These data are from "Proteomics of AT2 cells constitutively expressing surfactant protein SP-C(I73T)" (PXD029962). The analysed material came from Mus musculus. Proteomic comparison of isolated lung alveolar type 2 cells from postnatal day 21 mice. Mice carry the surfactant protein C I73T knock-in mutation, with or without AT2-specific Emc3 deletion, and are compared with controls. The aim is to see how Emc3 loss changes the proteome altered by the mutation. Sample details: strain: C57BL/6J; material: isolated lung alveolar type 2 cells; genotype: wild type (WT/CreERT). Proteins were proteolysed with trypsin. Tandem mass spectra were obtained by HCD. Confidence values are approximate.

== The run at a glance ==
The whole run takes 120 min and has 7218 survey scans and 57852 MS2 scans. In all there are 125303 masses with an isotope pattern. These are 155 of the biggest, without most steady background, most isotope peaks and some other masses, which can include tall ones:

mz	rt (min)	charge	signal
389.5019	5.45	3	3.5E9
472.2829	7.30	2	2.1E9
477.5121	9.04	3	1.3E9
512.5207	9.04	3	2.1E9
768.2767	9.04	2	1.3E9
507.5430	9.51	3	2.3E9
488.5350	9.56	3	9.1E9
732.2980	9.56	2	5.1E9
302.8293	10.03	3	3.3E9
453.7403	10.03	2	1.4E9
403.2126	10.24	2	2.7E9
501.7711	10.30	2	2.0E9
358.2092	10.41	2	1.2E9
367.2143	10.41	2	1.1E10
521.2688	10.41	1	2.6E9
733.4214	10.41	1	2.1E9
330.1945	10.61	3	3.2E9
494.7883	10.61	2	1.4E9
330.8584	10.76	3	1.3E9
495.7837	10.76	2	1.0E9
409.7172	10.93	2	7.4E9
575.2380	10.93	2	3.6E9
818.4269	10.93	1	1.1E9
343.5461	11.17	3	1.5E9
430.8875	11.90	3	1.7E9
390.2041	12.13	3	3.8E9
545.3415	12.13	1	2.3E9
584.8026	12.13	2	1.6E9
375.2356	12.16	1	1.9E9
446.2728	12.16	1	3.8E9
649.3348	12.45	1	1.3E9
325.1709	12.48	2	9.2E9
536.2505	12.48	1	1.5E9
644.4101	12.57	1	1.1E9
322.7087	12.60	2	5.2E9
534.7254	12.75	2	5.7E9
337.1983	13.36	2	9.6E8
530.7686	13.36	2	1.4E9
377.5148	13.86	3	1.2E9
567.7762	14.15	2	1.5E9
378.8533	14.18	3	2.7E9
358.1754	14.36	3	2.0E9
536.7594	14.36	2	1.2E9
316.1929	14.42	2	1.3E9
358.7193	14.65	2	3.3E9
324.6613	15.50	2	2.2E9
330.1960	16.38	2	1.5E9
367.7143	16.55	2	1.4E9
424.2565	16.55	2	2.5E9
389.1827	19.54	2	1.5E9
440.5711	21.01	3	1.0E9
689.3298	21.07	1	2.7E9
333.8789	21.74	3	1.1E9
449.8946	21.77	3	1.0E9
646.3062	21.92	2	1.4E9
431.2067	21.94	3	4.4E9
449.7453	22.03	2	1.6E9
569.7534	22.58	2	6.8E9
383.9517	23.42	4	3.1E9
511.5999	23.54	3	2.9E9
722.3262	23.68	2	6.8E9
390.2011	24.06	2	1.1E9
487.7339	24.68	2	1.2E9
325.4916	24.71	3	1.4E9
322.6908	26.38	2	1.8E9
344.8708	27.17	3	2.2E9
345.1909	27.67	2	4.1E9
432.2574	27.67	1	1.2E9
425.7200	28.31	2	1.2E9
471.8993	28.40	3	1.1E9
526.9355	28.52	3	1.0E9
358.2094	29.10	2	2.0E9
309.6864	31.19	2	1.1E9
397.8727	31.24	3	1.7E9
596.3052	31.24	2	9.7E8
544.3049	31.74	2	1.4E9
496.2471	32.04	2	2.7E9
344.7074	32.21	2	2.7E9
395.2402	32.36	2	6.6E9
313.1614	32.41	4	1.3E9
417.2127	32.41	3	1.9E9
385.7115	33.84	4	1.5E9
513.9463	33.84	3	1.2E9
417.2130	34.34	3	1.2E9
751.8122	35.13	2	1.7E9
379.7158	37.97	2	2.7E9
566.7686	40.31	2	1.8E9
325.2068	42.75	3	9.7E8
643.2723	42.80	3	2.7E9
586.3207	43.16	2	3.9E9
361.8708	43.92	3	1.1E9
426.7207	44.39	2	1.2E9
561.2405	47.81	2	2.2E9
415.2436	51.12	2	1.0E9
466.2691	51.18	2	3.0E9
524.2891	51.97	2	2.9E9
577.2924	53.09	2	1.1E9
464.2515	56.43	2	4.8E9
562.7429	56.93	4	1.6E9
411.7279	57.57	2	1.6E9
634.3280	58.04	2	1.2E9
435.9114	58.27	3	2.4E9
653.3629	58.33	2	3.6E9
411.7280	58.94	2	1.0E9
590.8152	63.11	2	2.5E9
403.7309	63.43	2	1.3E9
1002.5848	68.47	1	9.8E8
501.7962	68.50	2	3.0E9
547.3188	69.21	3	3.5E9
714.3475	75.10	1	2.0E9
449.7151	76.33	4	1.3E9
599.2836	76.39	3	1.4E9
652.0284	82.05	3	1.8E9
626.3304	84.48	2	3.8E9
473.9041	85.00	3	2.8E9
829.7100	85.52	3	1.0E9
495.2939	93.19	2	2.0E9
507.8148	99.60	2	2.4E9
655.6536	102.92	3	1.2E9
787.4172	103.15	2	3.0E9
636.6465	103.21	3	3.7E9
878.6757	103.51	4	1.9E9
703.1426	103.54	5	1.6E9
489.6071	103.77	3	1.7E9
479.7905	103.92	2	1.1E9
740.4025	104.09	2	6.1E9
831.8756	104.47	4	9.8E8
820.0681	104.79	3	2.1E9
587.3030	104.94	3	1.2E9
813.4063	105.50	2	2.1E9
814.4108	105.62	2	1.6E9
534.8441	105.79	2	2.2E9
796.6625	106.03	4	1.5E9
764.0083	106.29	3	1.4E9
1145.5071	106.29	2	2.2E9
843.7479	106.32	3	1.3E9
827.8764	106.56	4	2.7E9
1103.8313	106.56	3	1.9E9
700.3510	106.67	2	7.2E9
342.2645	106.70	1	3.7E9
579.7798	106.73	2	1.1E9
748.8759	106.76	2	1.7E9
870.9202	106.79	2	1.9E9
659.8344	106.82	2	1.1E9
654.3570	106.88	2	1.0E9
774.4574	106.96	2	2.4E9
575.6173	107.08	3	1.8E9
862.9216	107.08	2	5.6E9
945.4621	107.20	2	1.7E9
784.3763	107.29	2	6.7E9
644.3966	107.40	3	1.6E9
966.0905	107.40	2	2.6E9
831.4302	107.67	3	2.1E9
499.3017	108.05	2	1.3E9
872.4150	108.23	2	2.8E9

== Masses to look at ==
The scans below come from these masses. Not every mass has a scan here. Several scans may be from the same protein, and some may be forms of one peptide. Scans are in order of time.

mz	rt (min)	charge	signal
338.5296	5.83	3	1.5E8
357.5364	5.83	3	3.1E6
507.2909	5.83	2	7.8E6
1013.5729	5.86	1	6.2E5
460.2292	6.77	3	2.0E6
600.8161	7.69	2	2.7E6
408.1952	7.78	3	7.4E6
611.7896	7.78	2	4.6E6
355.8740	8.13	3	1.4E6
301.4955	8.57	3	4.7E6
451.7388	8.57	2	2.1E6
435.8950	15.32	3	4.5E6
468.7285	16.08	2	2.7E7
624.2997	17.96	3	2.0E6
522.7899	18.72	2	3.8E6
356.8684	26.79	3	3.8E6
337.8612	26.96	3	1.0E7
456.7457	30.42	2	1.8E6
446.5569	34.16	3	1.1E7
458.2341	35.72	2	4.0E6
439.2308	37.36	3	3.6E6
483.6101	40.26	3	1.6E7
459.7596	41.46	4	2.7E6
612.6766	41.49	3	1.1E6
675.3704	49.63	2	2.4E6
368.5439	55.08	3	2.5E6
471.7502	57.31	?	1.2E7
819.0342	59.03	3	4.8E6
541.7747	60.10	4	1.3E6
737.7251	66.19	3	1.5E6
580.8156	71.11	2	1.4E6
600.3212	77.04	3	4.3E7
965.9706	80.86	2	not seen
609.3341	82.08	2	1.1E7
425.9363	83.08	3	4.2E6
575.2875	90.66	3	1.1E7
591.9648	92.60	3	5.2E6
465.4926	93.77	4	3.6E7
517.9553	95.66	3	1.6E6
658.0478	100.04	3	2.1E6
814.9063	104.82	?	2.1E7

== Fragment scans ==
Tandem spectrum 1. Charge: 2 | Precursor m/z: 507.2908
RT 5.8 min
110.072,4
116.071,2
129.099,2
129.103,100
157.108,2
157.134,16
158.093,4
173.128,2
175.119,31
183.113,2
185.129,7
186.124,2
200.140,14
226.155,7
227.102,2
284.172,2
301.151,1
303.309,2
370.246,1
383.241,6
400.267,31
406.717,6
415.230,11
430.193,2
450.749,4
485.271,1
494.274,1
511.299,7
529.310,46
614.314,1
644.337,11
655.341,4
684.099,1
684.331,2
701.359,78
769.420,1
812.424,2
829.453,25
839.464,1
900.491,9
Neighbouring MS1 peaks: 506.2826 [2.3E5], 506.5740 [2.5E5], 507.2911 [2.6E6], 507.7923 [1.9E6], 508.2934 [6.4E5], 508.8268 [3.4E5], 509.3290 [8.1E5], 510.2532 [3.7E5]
Assigned peaks: 157.108 y1-H2O | 157.134 a2 | 158.093 y1-NH3 | 175.119 y1 | 185.129 b2 | 186.124 internal-KG | 200.140 internal-AK | 226.155 internal-PK | 227.102 internal-EP | 301.151 internal-KGD | 370.246 b4 | 383.241 y3-NH3 | 400.267 y3 | 406.717 y7-NH3 2+ | 415.230 y7 2+ | 430.193 internal-KGDE | 450.749 y8 2+ | 485.271 b5 | 511.299 y4-H2O | 529.310 y4 | 614.314 b6 | 644.337 y5 | 684.331 y6-NH3 | 701.359 y6 | 812.424 y7-NH3 | 829.453 y7 | 839.464 b8 | 900.491 y8
ID: LAKGDEPKR
How sure: near certain, 99%
Source protein: Histone H1.0 (H1-0, P10922)

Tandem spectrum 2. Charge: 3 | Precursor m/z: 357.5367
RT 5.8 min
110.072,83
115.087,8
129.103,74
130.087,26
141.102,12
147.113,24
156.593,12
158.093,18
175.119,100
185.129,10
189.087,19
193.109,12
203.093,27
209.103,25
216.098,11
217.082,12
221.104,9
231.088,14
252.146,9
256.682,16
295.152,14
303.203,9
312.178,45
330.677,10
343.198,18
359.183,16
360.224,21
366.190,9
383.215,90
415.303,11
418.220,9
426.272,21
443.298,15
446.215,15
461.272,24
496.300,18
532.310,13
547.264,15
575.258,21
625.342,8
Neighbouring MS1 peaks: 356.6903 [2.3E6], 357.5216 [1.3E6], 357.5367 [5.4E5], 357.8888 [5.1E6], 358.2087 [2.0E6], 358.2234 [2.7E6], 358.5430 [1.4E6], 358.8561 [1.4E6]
Assigned peaks: none
ID: not identified

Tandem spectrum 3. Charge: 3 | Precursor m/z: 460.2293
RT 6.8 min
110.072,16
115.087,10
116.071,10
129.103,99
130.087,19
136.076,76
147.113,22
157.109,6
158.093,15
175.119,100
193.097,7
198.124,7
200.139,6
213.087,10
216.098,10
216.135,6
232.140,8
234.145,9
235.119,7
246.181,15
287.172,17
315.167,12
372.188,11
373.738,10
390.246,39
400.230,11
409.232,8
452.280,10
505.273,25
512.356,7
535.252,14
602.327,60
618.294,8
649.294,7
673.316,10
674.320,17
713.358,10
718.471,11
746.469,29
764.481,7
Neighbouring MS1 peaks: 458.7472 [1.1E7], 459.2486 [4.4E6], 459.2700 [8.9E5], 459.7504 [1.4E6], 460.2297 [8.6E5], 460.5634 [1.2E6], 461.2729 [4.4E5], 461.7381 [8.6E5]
Assigned peaks: 136.076 immonium Y | 157.109 y1-H2O | 158.093 y1-NH3 | 175.119 y1 | 198.124 internal-SK-H2O | 200.139 b2 | 213.087 internal-PD | 216.135 internal-SK | 287.172 a3 | 315.167 b3 | 372.188 b4 | 390.246 y3 | 505.273 y4 | 535.252 b5 | 602.327 y5 | 649.294 b6 | 713.358 y6-NH3
ID: KADGYNQPDSKR
How sure: near certain, 99%
Source protein: Heterogeneous nuclear ribonucleoprotein Q (Hnrnpr, Q8VHM5)

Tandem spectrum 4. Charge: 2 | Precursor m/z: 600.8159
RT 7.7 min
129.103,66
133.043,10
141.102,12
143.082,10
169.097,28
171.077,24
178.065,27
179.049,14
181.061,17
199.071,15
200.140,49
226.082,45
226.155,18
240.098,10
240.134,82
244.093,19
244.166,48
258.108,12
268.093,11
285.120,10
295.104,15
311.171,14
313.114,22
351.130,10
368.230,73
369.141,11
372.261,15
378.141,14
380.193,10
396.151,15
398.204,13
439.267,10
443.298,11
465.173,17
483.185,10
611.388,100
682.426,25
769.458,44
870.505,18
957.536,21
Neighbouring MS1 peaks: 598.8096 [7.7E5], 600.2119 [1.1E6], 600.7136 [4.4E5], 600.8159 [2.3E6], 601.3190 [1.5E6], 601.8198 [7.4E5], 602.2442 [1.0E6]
Assigned peaks: 129.103 y1-H2O | 226.082 b2-H2O | 226.155 y2-H2O | 240.134 internal-APA | 244.093 b2 | 244.166 y2 | 311.171 internal-APAA | 313.114 b3-H2O | 368.230 internal-PAAK | 372.261 y3 | 443.298 y4 | 611.388 y6 | 682.426 y7 | 769.458 y8 | 870.505 y9 | 957.536 y10
ID: ENSTSAPAAKPK
How sure: near certain, 99%
Source protein: Histone H1.0 (H1-0, P10922)

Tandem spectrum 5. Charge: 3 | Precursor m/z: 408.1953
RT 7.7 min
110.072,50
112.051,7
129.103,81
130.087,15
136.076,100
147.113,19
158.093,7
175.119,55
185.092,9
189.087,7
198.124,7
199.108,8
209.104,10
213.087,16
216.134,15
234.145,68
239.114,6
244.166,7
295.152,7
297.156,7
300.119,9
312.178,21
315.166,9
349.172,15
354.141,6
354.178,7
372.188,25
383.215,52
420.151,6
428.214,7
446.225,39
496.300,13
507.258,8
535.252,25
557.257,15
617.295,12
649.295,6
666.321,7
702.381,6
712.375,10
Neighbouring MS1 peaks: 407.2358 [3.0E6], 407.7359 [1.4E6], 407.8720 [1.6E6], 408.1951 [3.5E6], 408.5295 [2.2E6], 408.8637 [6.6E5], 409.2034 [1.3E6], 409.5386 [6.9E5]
Compared with scan 3, the neutral mass is about 156.10 Da lighter. The peaks in common include that scan's b3, b4, b5 and b6. Moved by the same mass: that scan's y3 to 234.145 (y2 here), y4 to 349.172 (y3 here), y5 to 446.225 (y4 here).
Assigned peaks: 129.103 y1-H2O | 130.087 y1-NH3 | 136.076 immonium Y | 147.113 y1 | 185.092 internal-PD-CO | 213.087 internal-PD | 216.134 y2-H2O | 234.145 y2 | 297.156 b3-H2O | 300.119 internal-PDS | 315.166 b3 | 349.172 y3 | 354.178 b4-H2O | 372.188 b4 | 428.214 y4-H2O | 446.225 y4 | 507.258 a5 | 535.252 b5 | 557.257 y5-NH3 | 649.295 b6
ID: KADGYNQPDSK
How sure: near certain, 99%
Source protein: Heterogeneous nuclear ribonucleoprotein Q (Hnrnpr, Q8VHM5)

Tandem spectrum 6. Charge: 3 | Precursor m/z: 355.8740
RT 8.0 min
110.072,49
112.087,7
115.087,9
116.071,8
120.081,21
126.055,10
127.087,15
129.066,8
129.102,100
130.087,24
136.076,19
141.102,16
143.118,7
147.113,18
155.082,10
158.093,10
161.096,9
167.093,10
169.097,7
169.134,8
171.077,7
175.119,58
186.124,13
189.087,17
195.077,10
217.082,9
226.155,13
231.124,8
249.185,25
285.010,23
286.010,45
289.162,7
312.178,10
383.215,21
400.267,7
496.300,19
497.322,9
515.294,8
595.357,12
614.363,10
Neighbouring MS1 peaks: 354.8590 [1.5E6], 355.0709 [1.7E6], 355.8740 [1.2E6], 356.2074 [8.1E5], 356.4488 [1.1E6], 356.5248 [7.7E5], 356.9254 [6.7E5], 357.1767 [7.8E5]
Assigned peaks: 129.102 y1-H2O | 130.087 y1-NH3 | 147.113 y1 | 595.357 y6
ID: KTSGPPKGPS[Dehydrated]K
How sure: long shot, 25%
Source protein: Cysteine-rich protein 2 (Crip2, Q9DCT8), if the peptide is right

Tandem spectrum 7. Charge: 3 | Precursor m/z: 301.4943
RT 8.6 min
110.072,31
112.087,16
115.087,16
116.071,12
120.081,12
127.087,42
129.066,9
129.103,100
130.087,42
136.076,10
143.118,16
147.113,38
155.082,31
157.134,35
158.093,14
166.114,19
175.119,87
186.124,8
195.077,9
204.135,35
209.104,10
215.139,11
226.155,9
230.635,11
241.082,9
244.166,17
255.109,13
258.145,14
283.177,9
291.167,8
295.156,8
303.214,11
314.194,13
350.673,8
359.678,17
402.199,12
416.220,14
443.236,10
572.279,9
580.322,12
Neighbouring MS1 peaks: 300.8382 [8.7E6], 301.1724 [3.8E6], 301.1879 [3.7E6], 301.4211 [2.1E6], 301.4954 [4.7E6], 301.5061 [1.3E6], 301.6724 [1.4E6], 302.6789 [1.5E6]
Assigned peaks: 112.087 immonium R-NH3 | 157.134 a2 | 158.093 y1-NH3 | 166.114 y2 2+ | 175.119 y1 | 230.635 y3 2+ | 295.156 y4 2+ | 314.194 y2-NH3 | 350.673 y5-H2O 2+ | 359.678 y5 2+ | 416.220 y6 2+ | 443.236 y3-NH3 | 572.279 y4-NH3
ID: ALEEERR
How sure: near certain, 99%
Source protein: Catenin delta-1 (Ctnnd1, P30999) (or a close relative)

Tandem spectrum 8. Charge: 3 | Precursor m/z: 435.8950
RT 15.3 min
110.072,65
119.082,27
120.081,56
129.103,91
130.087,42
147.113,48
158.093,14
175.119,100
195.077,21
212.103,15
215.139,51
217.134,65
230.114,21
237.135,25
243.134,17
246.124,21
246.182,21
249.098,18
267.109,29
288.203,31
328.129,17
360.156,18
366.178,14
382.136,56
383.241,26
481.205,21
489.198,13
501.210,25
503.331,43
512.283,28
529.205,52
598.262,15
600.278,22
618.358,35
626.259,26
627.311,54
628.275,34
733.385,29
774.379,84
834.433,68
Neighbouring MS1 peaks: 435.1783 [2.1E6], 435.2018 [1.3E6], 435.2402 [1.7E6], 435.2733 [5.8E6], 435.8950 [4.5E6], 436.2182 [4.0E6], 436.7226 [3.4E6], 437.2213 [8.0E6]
Assigned peaks: 158.093 y1-NH3 | 175.119 y1 | 215.139 a2 | 243.134 b2 | 288.203 y2 | 503.331 y4 | 618.358 y5 | 733.385 y6 | 834.433 y7
ID: LETQTDDSKLR
How sure: near certain, 99%
Source protein: WD repeat-containing protein 35 (Wdr35, Q8BND3)

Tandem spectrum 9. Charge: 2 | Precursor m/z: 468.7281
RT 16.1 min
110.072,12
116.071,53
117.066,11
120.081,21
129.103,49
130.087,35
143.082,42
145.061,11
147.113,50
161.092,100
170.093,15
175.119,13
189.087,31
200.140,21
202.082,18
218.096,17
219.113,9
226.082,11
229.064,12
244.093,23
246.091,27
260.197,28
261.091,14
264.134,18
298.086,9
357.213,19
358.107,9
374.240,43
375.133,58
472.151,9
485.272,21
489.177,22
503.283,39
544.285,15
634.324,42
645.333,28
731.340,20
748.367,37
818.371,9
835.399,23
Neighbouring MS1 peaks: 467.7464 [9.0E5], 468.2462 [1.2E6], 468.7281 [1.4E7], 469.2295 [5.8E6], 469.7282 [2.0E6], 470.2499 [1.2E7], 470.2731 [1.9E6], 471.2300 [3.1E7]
Assigned peaks: 129.103 y1-H2O | 130.087 y1-NH3 | 147.113 y1 | 161.092 a2 | 189.087 b2 | 202.082 internal-SN | 218.096 internal-NM-CO | 226.082 internal-EN-H2O | 244.093 internal-EN | 246.091 internal-NM | 260.197 y2 | 261.091 internal-ME | 357.213 y3-NH3 | 374.240 y3 | 375.133 internal-NME | 485.272 y4-H2O | 489.177 internal-NMEN | 503.283 y4 | 634.324 y5 | 731.340 y6-NH3 | 748.367 y6 | 818.371 y7-NH3 | 835.399 y7
ID: TSNMENIK
How sure: near certain, 99%
Source protein: Histamine N-methyltransferase (Hnmt, Q91VF2)

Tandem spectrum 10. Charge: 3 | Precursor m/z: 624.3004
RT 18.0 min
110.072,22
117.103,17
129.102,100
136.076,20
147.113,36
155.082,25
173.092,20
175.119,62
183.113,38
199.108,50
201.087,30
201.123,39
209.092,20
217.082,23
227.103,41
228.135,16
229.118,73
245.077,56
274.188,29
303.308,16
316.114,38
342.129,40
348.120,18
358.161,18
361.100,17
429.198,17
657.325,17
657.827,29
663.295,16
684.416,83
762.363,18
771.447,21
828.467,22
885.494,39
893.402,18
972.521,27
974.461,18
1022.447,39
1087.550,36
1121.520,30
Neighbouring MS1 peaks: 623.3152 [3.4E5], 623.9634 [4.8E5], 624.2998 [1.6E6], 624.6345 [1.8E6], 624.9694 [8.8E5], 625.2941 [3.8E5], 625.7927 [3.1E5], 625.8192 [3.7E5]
Assigned peaks: 175.119 y1 | 201.123 a2 | 229.118 b2 | 316.114 internal-DEA | 342.129 internal-PED | 358.161 b3 | 429.198 b4 | 657.325 y13 2+ | 684.416 y6 | 771.447 y7 | 828.467 y8 | 885.494 y9 | 972.521 y10 | 1087.550 y11
ID: LDEAEPEDSGGSPGKVQR
How sure: near certain, 99%
Source protein: Cholesin (Chlsn, Q9CXL3)

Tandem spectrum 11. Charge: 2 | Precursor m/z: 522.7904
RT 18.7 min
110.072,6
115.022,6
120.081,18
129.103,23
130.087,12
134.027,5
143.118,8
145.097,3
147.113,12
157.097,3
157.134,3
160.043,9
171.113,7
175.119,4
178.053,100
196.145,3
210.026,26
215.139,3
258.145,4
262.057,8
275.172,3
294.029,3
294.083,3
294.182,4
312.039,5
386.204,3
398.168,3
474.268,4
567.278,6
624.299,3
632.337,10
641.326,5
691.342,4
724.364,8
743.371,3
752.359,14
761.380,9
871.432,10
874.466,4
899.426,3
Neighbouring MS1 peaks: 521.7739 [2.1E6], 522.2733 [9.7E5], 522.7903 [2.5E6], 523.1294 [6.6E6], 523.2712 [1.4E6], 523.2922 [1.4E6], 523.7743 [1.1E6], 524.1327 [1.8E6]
Assigned peaks: 129.103 y1-H2O | 130.087 y1-NH3 | 143.118 a2 | 147.113 y1 | 171.113 b2 | 258.145 y2-NH3 | 275.172 y2 | 386.204 y3-NH3 | 474.268 y4 | 632.337 y6 | 743.371 y7-H2O | 761.380 y7 | 874.466 y8
ID: VAIESAAQQK
How sure: near certain, 99%
Source protein: AT-rich interactive domain-containing protein 2 (Arid2, E9Q7E2)

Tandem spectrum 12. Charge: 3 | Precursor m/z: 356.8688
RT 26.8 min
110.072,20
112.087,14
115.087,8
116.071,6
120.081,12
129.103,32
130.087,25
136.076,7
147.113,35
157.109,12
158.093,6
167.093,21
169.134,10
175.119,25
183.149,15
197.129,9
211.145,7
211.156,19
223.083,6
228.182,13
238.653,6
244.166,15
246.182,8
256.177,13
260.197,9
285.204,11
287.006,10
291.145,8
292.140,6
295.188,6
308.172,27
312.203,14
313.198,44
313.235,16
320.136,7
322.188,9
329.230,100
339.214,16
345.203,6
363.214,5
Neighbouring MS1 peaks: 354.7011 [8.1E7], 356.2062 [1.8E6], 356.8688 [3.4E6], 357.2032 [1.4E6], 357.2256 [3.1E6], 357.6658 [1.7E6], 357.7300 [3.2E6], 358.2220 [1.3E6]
Assigned peaks: 110.072 immonium H | 129.103 y1-H2O | 130.087 y1-NH3 | 147.113 y1 | 246.182 y2 | 308.172 b2
ID: IH[Carbamidomethyl]PVSTMVK
How sure: long shot, 20%
Runners-up: [Carbamidomethyl]-IHPVSTMVK [long shot, 20%]
The peaks do not settle the modification site.
Source protein: L-lactate dehydrogenase B chain (Ldhb, P16125), if the peptide is right

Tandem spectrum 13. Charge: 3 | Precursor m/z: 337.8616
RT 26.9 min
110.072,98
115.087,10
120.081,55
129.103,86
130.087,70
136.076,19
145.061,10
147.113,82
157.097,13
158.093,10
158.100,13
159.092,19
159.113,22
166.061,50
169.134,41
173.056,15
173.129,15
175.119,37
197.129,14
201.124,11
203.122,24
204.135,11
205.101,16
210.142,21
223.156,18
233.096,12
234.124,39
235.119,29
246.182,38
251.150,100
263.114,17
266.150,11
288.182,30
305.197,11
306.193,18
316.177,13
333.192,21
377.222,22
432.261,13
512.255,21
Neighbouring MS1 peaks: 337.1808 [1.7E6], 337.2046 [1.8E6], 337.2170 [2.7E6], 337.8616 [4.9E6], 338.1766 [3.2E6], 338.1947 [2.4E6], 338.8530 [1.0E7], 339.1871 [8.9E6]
Assigned peaks: 110.072 immonium H | 129.103 y1-H2O | 130.087 y1-NH3 | 147.113 y1 | 223.156 a2 | 246.182 y2 | 251.150 b2 | 377.222 y3
ID: IHPVSTMVK
How sure: near certain, 98%
Source protein: L-lactate dehydrogenase B chain (Ldhb, P16125)

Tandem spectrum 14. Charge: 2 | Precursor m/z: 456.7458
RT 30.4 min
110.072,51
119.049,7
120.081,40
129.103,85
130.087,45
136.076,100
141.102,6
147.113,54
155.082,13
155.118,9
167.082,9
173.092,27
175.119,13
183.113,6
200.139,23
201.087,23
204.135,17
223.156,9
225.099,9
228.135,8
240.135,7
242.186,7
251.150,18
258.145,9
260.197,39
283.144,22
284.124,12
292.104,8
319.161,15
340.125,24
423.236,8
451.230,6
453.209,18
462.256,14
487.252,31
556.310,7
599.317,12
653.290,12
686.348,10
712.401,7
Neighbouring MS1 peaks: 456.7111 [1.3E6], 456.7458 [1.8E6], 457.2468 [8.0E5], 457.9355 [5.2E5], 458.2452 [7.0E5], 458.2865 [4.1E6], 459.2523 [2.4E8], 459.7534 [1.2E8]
Assigned peaks: 110.072 immonium H | 129.103 y1-H2O | 130.087 y1-NH3 | 147.113 y1 | 173.092 a2 | 201.087 b2 | 242.186 y2-H2O | 260.197 y2 | 340.125 internal-HSD | 423.236 a4 | 451.230 b4 | 453.209 internal-LHSD | 462.256 y4 | 599.317 y5 | 653.290 b6 | 712.401 y6
ID: AELHSDLK
How sure: near certain, 99%
Source protein: Alpha-2-macroglobulin receptor-associated protein (Lrpap1, P55302)

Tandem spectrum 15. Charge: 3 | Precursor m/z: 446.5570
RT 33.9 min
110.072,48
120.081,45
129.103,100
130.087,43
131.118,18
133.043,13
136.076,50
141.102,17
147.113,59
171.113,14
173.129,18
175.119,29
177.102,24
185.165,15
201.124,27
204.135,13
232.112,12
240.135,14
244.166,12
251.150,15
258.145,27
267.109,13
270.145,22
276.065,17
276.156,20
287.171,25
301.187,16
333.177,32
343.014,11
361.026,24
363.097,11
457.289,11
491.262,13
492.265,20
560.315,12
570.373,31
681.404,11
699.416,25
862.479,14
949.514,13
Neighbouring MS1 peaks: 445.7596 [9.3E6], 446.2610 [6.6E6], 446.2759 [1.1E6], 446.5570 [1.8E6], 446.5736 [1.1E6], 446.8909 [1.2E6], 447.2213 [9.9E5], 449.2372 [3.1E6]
Assigned peaks: 129.103 y1-H2O | 130.087 y1-NH3 | 133.043 immonium C(cam) | 136.076 immonium Y | 147.113 y1 | 204.135 y2 | 301.187 y3 | 363.097 internal-C[Carbamidomethyl]DS | 457.289 y4 | 570.373 y5 | 681.404 y6-H2O | 699.416 y6 | 862.479 y7 | 949.514 y8
ID: LC[Carbamidomethyl]DSYEIRPGK
How sure: near certain, 99%
Source protein: Heterogeneous nuclear ribonucleoprotein Q (Hnrnpr, Q8VHM5)

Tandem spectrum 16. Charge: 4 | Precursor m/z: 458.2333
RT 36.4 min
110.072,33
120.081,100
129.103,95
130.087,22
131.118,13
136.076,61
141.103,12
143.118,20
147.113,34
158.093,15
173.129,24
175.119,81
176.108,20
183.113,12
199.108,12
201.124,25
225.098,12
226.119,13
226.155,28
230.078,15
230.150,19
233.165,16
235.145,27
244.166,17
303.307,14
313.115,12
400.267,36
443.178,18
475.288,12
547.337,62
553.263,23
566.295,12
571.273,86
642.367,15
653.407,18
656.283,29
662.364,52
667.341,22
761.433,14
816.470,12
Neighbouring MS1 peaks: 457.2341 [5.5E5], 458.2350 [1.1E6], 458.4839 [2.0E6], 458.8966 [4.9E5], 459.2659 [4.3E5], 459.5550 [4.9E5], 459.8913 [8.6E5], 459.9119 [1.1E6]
Assigned peaks: 120.081 immonium F | 158.093 y1-NH3 | 173.129 internal-TV-CO | 175.119 y1 | 183.113 internal-TV-H2O | 199.108 internal-PT | 201.124 internal-TV | 226.155 b2 | 230.078 internal-ND | 400.267 y3 | 443.178 internal-PTED | 547.337 y4 | 553.263 b5-H2O | 571.273 b5 | 662.364 y5 | 761.433 y6
ID: KPTEDPANDTVDFPKR
How sure: very likely, 90%
Source protein: Catenin delta-1 (Ctnnd1, P30999)

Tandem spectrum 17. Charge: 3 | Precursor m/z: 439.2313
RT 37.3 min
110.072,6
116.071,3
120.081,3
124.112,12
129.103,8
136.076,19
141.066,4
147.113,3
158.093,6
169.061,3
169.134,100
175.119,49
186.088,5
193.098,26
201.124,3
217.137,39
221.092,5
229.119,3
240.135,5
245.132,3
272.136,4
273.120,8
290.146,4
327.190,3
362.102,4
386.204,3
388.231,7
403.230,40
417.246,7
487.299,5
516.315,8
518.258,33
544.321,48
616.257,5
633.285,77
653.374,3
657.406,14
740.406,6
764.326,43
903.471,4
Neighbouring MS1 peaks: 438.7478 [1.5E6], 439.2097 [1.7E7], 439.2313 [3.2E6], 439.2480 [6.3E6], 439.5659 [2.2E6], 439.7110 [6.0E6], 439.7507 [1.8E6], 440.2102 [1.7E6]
Assigned peaks: 110.072 immonium H | 136.076 immonium Y | 158.093 a2 | 169.061 b2-NH3 | 175.119 y1 | 186.088 b2 | 327.190 y5 2+ | 417.246 y3 | 516.315 y4 | 653.374 y5 | 740.406 y6 | 903.471 y7
ID: ANVQYSHVLER
How sure: near certain, 99%
Source protein: Cytoplasmic dynein 2 heavy chain 1 (Dync2h1, Q45VK7)

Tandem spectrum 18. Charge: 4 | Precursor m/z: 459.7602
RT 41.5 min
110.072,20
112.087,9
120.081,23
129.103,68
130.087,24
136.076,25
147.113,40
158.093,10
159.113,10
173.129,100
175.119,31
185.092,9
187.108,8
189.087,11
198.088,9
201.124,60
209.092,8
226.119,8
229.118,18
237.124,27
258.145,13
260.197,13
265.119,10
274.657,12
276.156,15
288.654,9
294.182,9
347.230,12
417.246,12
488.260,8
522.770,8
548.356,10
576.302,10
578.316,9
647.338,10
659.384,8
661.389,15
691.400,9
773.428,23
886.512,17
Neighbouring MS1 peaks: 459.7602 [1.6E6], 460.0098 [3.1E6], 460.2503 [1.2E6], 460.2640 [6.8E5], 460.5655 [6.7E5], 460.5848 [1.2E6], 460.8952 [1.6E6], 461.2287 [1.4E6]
Assigned peaks: 110.072 immonium H | 112.087 immonium R-NH3 | 129.103 y1-H2O | 130.087 y1-NH3 | 147.113 y1 | 159.113 internal-SV-CO | 173.129 a2 | 187.108 internal-SV | 201.124 b2 | 258.145 b3 | 260.197 y2 | 347.230 y3 | 488.260 b10 2+ | 522.770 b11-H2O 2+ | 661.389 y6
ID: SLGARPGHAQSLSVQSIK
How sure: very likely, 90%
Source protein: Centrosomal protein POC5 (Poc5, Q9DBS8)

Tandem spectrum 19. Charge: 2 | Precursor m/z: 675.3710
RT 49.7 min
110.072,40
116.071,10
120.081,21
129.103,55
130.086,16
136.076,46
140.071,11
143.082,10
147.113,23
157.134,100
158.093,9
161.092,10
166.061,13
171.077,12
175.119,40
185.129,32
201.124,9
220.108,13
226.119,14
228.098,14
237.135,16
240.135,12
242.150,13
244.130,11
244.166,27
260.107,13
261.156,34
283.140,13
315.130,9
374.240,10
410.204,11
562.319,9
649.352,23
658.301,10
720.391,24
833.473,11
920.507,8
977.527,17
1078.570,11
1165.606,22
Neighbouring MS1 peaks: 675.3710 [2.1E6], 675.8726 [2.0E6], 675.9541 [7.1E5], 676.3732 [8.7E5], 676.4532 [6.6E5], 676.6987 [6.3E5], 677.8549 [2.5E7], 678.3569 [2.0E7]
Assigned peaks: 129.103 y1-H2O | 130.086 y1-NH3 | 147.113 y1 | 157.134 a2 | 185.129 b2 | 201.124 internal-IS | 244.130 y2-NH3 | 244.166 a3 | 261.156 y2 | 374.240 y3 | 562.319 y5 | 649.352 y6 | 720.391 y7 | 833.473 y8 | 920.507 y9 | 977.527 y10 | 1078.570 y11 | 1165.606 y12
ID: AISTGSLASSTINK
How sure: near certain, 99%
Source protein: Tyrosine-protein phosphatase non-receptor type 13 (Ptpn13, Q64512)

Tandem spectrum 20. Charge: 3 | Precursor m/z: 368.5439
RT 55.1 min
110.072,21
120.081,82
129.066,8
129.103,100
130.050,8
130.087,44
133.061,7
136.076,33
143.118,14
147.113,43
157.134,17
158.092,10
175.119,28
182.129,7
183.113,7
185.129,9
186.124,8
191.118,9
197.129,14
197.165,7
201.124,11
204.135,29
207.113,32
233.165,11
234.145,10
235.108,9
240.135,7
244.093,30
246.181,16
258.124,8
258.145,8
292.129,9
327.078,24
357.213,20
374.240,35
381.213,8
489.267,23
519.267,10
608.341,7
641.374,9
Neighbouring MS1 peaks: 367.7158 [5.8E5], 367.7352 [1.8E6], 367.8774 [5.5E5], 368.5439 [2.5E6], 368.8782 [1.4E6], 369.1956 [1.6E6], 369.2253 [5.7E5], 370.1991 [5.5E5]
Assigned peaks: 129.103 y1-H2O | 130.087 y1-NH3 | 147.113 y1 | 246.181 y2 | 357.213 y3-NH3 | 374.240 y3 | 489.267 y4
ID: MKIELDQVK
How sure: near certain, 99%
Source protein: Coiled-coil domain-containing protein 90B, mitochondrial (Ccdc90b, Q8C3X2)

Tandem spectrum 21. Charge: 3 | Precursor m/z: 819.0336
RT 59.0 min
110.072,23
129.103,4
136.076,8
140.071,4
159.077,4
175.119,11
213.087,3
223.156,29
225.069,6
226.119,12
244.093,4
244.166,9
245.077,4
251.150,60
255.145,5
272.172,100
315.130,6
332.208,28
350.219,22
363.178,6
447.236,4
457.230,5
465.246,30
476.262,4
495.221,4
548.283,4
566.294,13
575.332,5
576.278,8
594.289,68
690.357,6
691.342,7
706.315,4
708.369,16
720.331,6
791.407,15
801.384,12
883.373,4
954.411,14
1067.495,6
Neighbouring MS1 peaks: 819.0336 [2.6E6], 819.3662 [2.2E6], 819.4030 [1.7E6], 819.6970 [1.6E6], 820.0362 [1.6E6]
Assigned peaks: 110.072 immonium H | 159.077 a2 | 175.119 y1 | 255.145 y2-NH3 | 272.172 y2 | 315.130 b3 | 883.373 b8 | 954.411 b9 | 1067.495 b10
ID: DAQMVHSNALNEDTQDELGDPR
How sure: very likely, 90%
Source protein: Alpha-2-macroglobulin receptor-associated protein (Lrpap1, P55302)

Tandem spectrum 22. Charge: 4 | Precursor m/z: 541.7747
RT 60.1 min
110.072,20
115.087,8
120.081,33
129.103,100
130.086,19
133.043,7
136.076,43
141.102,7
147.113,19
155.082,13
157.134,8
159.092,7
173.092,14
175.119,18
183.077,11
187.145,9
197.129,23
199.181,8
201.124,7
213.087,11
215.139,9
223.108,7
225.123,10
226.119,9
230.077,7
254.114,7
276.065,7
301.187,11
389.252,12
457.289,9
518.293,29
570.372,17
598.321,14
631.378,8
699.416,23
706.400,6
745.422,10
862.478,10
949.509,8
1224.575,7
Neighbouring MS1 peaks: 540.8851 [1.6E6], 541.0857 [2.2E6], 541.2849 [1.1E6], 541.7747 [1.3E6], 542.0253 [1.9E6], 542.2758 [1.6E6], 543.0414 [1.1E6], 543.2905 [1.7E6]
Against scan 15, the neutral mass is about 826.42 Da heavier. The peaks in common include scan 15's y1, y3, y4, y5, y6, y7 and y8.
Assigned peaks: 129.103 y1-H2O | 130.086 y1-NH3 | 133.043 immonium C(cam) | 136.076 immonium Y | 147.113 y1 | 173.092 a2 | 183.077 b2-H2O | 254.114 b3-H2O | 301.187 y3 | 457.289 y4 | 570.372 y5 | 699.416 y6 | 862.478 y7 | 949.509 y8 | 1224.575 y10
ID: EAAQEAVKLC[Carbamidomethyl]DSYEIRPGK
How sure: very likely, 90%
Source protein: Heterogeneous nuclear ribonucleoprotein Q (Hnrnpr, Q8VHM5)

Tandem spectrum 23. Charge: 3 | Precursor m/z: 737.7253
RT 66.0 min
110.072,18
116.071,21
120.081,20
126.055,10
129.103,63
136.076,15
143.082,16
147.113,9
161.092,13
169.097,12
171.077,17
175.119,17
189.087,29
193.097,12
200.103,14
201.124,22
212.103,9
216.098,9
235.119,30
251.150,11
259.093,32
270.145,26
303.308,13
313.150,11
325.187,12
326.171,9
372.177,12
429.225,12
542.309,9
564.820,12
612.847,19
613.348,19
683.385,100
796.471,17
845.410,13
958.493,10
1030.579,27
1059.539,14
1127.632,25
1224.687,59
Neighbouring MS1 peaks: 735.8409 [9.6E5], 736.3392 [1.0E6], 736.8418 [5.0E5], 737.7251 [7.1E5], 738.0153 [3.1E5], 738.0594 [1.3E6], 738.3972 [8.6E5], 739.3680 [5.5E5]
Assigned peaks: 110.072 immonium H | 161.092 a2 | 171.077 b2-H2O | 175.119 y1 | 189.087 b2 | 200.103 internal-AQ | 201.124 internal-TV | 212.103 internal-PN | 216.098 internal-NT | 235.119 internal-PH | 251.150 internal-HI | 270.145 b3-H2O | 313.150 internal-TPN | 429.225 internal-PPPH | 542.309 internal-PPPHI | 612.847 y11 2+ | 613.348 y11 2+ iso1 | 683.385 y6 | 796.471 y7 | 1030.579 y9 | 1127.632 y10 | 1224.687 y11
ID: STVDNTGLAQPPPHIPVTPNR
How sure: very likely, 90%
Source protein: Tensin-3 (Tns3, Q5SSZ5)

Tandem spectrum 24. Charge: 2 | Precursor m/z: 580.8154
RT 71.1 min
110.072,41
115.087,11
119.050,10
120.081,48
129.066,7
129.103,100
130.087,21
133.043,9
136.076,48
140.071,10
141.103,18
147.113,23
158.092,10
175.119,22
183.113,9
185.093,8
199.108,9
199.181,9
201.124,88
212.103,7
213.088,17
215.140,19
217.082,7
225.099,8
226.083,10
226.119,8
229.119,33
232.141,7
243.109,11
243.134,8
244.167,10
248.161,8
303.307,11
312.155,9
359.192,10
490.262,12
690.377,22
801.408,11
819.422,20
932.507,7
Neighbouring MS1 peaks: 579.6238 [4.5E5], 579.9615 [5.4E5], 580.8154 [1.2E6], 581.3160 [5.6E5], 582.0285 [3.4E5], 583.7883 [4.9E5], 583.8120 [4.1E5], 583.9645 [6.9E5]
Assigned peaks: 129.103 y1-H2O | 130.087 y1-NH3 | 147.113 y1 | 201.124 a2 | 229.119 b2 | 248.161 y2 | 359.192 y3-NH3 | 490.262 y4 | 690.377 y6 | 801.408 y7-H2O | 819.422 y7 | 932.507 y8
ID: DLIESLNQTK
How sure: near certain, 99%
Source protein: Cytoplasmic dynein 2 heavy chain 1 (Dync2h1, Q45VK7)

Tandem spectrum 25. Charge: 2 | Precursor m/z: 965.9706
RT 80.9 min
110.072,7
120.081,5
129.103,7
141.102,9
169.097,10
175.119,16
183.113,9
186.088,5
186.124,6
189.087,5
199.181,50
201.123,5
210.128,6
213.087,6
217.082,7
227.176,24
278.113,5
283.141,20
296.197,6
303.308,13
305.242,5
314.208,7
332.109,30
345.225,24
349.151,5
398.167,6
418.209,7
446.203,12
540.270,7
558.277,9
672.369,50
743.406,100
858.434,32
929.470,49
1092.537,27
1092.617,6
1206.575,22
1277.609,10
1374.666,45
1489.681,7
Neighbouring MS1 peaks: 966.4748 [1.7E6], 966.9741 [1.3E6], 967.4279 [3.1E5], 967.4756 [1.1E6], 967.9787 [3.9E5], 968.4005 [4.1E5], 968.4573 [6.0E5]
Assigned peaks: none
ID: not identified

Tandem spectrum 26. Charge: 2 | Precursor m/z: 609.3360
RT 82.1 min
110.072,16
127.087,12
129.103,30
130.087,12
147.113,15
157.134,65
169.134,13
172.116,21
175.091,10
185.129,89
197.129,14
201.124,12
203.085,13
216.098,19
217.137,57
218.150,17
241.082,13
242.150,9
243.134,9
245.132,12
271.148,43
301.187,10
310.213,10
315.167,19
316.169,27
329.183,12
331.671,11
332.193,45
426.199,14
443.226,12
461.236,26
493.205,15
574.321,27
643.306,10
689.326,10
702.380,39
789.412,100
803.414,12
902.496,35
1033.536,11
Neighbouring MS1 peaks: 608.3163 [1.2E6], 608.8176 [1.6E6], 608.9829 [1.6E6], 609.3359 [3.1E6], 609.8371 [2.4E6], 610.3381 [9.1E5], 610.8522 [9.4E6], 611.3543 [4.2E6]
Assigned peaks: 129.103 y1-H2O | 130.087 y1-NH3 | 147.113 y1 | 157.134 a2 | 175.091 internal-AM-CO | 185.129 b2 | 201.124 y2-NH3 | 203.085 internal-AM | 216.098 internal-SGA | 217.137 internal-ML-CO | 218.150 y2 | 242.150 internal-GAL | 243.134 internal-LE | 245.132 internal-ML | 315.167 y3-NH3 | 316.169 b3 | 329.183 internal-LSGA | 332.193 y3 | 443.226 y4-H2O | 461.236 y4 | 574.321 y5 | 702.380 y7 | 789.412 y8 | 902.496 y9 | 1033.536 y10
ID: LAMLSGALENAK
How sure: near certain, 99%
Source protein: Centrosomal protein POC5 (Poc5, Q9DBS8)

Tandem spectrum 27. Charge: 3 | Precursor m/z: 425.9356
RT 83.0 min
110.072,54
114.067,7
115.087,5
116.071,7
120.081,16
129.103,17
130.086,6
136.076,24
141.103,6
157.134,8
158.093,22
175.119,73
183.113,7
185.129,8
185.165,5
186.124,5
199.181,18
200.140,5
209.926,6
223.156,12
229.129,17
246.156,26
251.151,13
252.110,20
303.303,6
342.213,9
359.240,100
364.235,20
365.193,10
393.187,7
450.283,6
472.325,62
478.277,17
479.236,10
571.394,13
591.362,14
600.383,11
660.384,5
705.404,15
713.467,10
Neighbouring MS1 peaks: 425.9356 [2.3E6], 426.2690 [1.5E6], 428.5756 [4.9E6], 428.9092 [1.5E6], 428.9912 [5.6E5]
Assigned peaks: 110.072 immonium H | 157.134 internal-LA-CO | 158.093 y1-NH3 | 175.119 y1 | 185.129 internal-LA | 199.181 a2 | 223.156 internal-IH-CO | 229.129 y2-NH3 | 246.156 y2 | 251.151 internal-IH | 252.110 internal-HN | 342.213 y3-NH3 | 359.240 y3 | 364.235 b3 | 365.193 internal-IHN | 450.283 a4 | 472.325 y4 | 478.277 b4 | 479.236 internal-HNLN | 571.394 y5 | 591.362 b5 | 705.404 b6
ID: LIHNLNVILAR
How sure: near certain, 99%
Source protein: Alpha-2-macroglobulin receptor-associated protein (Lrpap1, P55302)

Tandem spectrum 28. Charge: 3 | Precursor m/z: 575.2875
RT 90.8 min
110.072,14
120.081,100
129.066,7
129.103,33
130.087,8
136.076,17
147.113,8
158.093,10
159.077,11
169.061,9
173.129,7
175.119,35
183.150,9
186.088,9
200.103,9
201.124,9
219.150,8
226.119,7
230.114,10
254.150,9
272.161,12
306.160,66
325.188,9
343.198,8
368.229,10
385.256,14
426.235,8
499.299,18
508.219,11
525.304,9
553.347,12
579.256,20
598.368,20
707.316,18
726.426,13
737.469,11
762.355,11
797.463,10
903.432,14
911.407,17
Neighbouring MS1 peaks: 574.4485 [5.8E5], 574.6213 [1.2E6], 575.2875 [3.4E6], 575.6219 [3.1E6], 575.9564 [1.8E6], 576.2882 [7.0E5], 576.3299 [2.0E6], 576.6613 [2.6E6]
Assigned peaks: 120.081 immonium F | 158.093 y1-NH3 | 159.077 b2 | 173.129 internal-TV-CO | 175.119 y1 | 186.088 internal-QG | 200.103 internal-AQ | 201.124 internal-TV | 254.150 b3-H2O | 272.161 b3 | 306.160 y2 | 325.188 b4-H2O | 343.198 b4 | 426.235 b5-H2O | 508.219 y4 | 525.304 b6-H2O | 579.256 y5 | 707.316 y6 | 911.407 y8
ID: TGLATVAAQGFQASDMR
How sure: near certain, 99%
Source protein: Cytoplasmic dynein 2 heavy chain 1 (Dync2h1, Q45VK7)

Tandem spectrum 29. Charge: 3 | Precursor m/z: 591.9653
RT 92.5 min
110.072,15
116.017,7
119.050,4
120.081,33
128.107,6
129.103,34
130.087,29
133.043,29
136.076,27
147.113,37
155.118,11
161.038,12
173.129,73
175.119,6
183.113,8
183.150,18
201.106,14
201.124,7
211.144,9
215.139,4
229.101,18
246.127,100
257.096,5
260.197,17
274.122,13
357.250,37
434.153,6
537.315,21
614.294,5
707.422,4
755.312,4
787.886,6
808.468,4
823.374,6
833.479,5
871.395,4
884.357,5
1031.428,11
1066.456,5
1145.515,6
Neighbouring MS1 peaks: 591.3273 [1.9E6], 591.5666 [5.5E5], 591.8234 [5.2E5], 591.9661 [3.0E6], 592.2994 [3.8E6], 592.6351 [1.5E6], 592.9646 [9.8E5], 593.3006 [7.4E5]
Assigned peaks: 110.072 immonium H | 120.081 immonium F | 129.103 y1-H2O | 130.087 y1-NH3 | 133.043 a1 | 147.113 y1 | 183.150 internal-IP-CO | 211.144 internal-IP | 246.127 a2 | 260.197 y2 | 274.122 b2 | 357.250 y3 | 434.153 b3 | 833.479 y7
ID: C[Carbamidomethyl]LC[Carbamidomethyl]IQEHSEFIPLK
How sure: very likely, 90%
Source protein: C-X-C motif chemokine 15 (Cxcl15, Q9WVL7)

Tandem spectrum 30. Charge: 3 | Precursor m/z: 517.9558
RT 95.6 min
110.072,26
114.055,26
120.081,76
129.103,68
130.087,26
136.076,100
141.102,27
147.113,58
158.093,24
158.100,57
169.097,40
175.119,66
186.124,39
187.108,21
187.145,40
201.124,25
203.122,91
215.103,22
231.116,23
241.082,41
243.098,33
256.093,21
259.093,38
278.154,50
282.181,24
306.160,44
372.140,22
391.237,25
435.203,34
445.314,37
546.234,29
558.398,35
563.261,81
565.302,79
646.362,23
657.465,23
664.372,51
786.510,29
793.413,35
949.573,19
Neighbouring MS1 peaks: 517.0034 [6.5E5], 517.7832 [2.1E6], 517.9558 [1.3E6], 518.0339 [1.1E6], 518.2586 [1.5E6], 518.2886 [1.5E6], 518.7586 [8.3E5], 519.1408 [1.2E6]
Assigned peaks: 129.103 y1-H2O | 130.087 y1-NH3 | 136.076 immonium Y | 147.113 y1 | 203.122 a2 | 231.116 b2 | 445.314 y3 | 558.398 y4 | 657.465 y5 | 786.510 y6 | 949.573 y7
ID: MVVDSAYEVIK[Carbamidomethyl]LK
How sure: likely, 75%
Source protein: L-lactate dehydrogenase B chain (Ldhb, P16125), if the peptide is right

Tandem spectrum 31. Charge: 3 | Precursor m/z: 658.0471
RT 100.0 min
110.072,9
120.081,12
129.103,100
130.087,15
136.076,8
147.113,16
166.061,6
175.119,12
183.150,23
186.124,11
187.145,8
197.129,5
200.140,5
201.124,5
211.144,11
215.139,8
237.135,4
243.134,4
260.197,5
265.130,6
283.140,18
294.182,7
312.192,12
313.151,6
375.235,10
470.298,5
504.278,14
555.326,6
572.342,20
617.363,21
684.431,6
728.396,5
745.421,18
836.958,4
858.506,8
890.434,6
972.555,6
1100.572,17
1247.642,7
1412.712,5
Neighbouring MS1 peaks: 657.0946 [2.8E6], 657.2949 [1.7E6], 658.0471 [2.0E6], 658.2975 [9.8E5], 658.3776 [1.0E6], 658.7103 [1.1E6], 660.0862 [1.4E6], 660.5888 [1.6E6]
Assigned peaks: 175.119 y1 | 201.124 a2 | 375.235 y3 | 470.298 b4 | 504.278 y4 | 617.363 y5 | 684.431 b6 | 728.396 y6-NH3 | 745.421 y6 | 858.506 y7 | 972.555 y8
ID: LDKLTITSQNLQLESLR
How sure: very likely, 90%
Source protein: H-2 class II histocompatibility antigen gamma chain (Cd74, P04441)

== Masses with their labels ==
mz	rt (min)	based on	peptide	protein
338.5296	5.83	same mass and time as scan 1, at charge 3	LAKGDEPKR	H1-0
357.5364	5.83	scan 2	unassigned	-
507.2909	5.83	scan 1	LAKGDEPKR	H1-0
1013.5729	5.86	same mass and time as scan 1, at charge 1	LAKGDEPKR	H1-0
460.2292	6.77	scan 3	KADGYNQPDSKR	Hnrnpr
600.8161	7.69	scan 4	ENSTSAPAAKPK	H1-0
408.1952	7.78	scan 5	KADGYNQPDSK	Hnrnpr
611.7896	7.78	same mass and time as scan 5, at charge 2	KADGYNQPDSK	Hnrnpr
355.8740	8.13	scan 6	KTSGPPKGPS[Dehydrated]K (only a guess)	Crip2, if the peptide is right
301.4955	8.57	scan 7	ALEEERR	Ctnnd1 (or a close relative)
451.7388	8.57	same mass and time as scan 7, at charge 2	ALEEERR	Ctnnd1 (or a close relative)
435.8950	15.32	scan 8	LETQTDDSKLR	Wdr35
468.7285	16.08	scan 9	TSNMENIK	Hnmt
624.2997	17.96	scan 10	LDEAEPEDSGGSPGKVQR	Chlsn
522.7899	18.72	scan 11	VAIESAAQQK	Arid2
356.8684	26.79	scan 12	IH[Carbamidomethyl]PVSTMVK (only a guess)	Ldhb, if the peptide is right
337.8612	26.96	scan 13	IHPVSTMVK	Ldhb
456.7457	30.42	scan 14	AELHSDLK	Lrpap1
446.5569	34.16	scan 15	LC[Carbamidomethyl]DSYEIRPGK	Hnrnpr
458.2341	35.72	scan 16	KPTEDPANDTVDFPKR	Ctnnd1
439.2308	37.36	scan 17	ANVQYSHVLER	Dync2h1
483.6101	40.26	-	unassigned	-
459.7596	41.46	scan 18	SLGARPGHAQSLSVQSIK	Poc5
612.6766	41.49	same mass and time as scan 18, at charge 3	SLGARPGHAQSLSVQSIK	Poc5
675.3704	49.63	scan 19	AISTGSLASSTINK	Ptpn13
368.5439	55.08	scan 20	MKIELDQVK	Ccdc90b
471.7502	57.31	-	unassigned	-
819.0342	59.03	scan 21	DAQMVHSNALNEDTQDELGDPR	Lrpap1
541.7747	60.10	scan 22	EAAQEAVKLC[Carbamidomethyl]DSYEIRPGK	Hnrnpr
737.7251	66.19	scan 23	STVDNTGLAQPPPHIPVTPNR	Tns3
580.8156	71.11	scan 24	DLIESLNQTK	Dync2h1
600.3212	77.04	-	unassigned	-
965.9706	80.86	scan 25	unassigned	-
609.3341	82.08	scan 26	LAMLSGALENAK	Poc5
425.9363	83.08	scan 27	LIHNLNVILAR	Lrpap1
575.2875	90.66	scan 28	TGLATVAAQGFQASDMR	Dync2h1
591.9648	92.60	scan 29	C[Carbamidomethyl]LC[Carbamidomethyl]IQEHSEFIPLK	Cxcl15
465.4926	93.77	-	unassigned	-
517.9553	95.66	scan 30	MVVDSAYEVIK[Carbamidomethyl]LK (uncertain)	Ldhb, if the peptide is right
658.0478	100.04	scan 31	LDKLTITSQNLQLESLR	Cd74
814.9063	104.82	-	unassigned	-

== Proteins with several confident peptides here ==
- Scans 1 and 4: 2 peptides of Histone H1.0 (H1-0, P10922). These scans cover residues 3-14 and 95-103 of its 194 residues.
- Scans 3, 5, 15 and 22: 4 peptides of Heterogeneous nuclear ribonucleoprotein Q (Hnrnpr, Q8VHM5). These scans cover residues 217-235 and 573-584 of its 632 residues.
- Scans 7 and 16: 2 peptides of Catenin delta-1 (Ctnnd1, P30999). These scans cover residues 29-35 and 634-649 of its 938 residues. 1 of the peptides could also come from a close relative.
- Scans 14, 21 and 27: 3 peptides of Alpha-2-macroglobulin receptor-associated protein (Lrpap1, P55302). These scans cover residues 80-87, 114-124 and 132-153 of its 360 residues.
- Scans 17, 24 and 28: 3 peptides of Cytoplasmic dynein 2 heavy chain 1 (Dync2h1, Q45VK7). These scans cover residues 727-743, 3094-3104 and 3455-3464 of its 4306 residues.
- Scans 18 and 26: 2 peptides of Centrosomal protein POC5 (Poc5, Q9DBS8). These scans cover residues 307-318 and 538-555 of its 558 residues.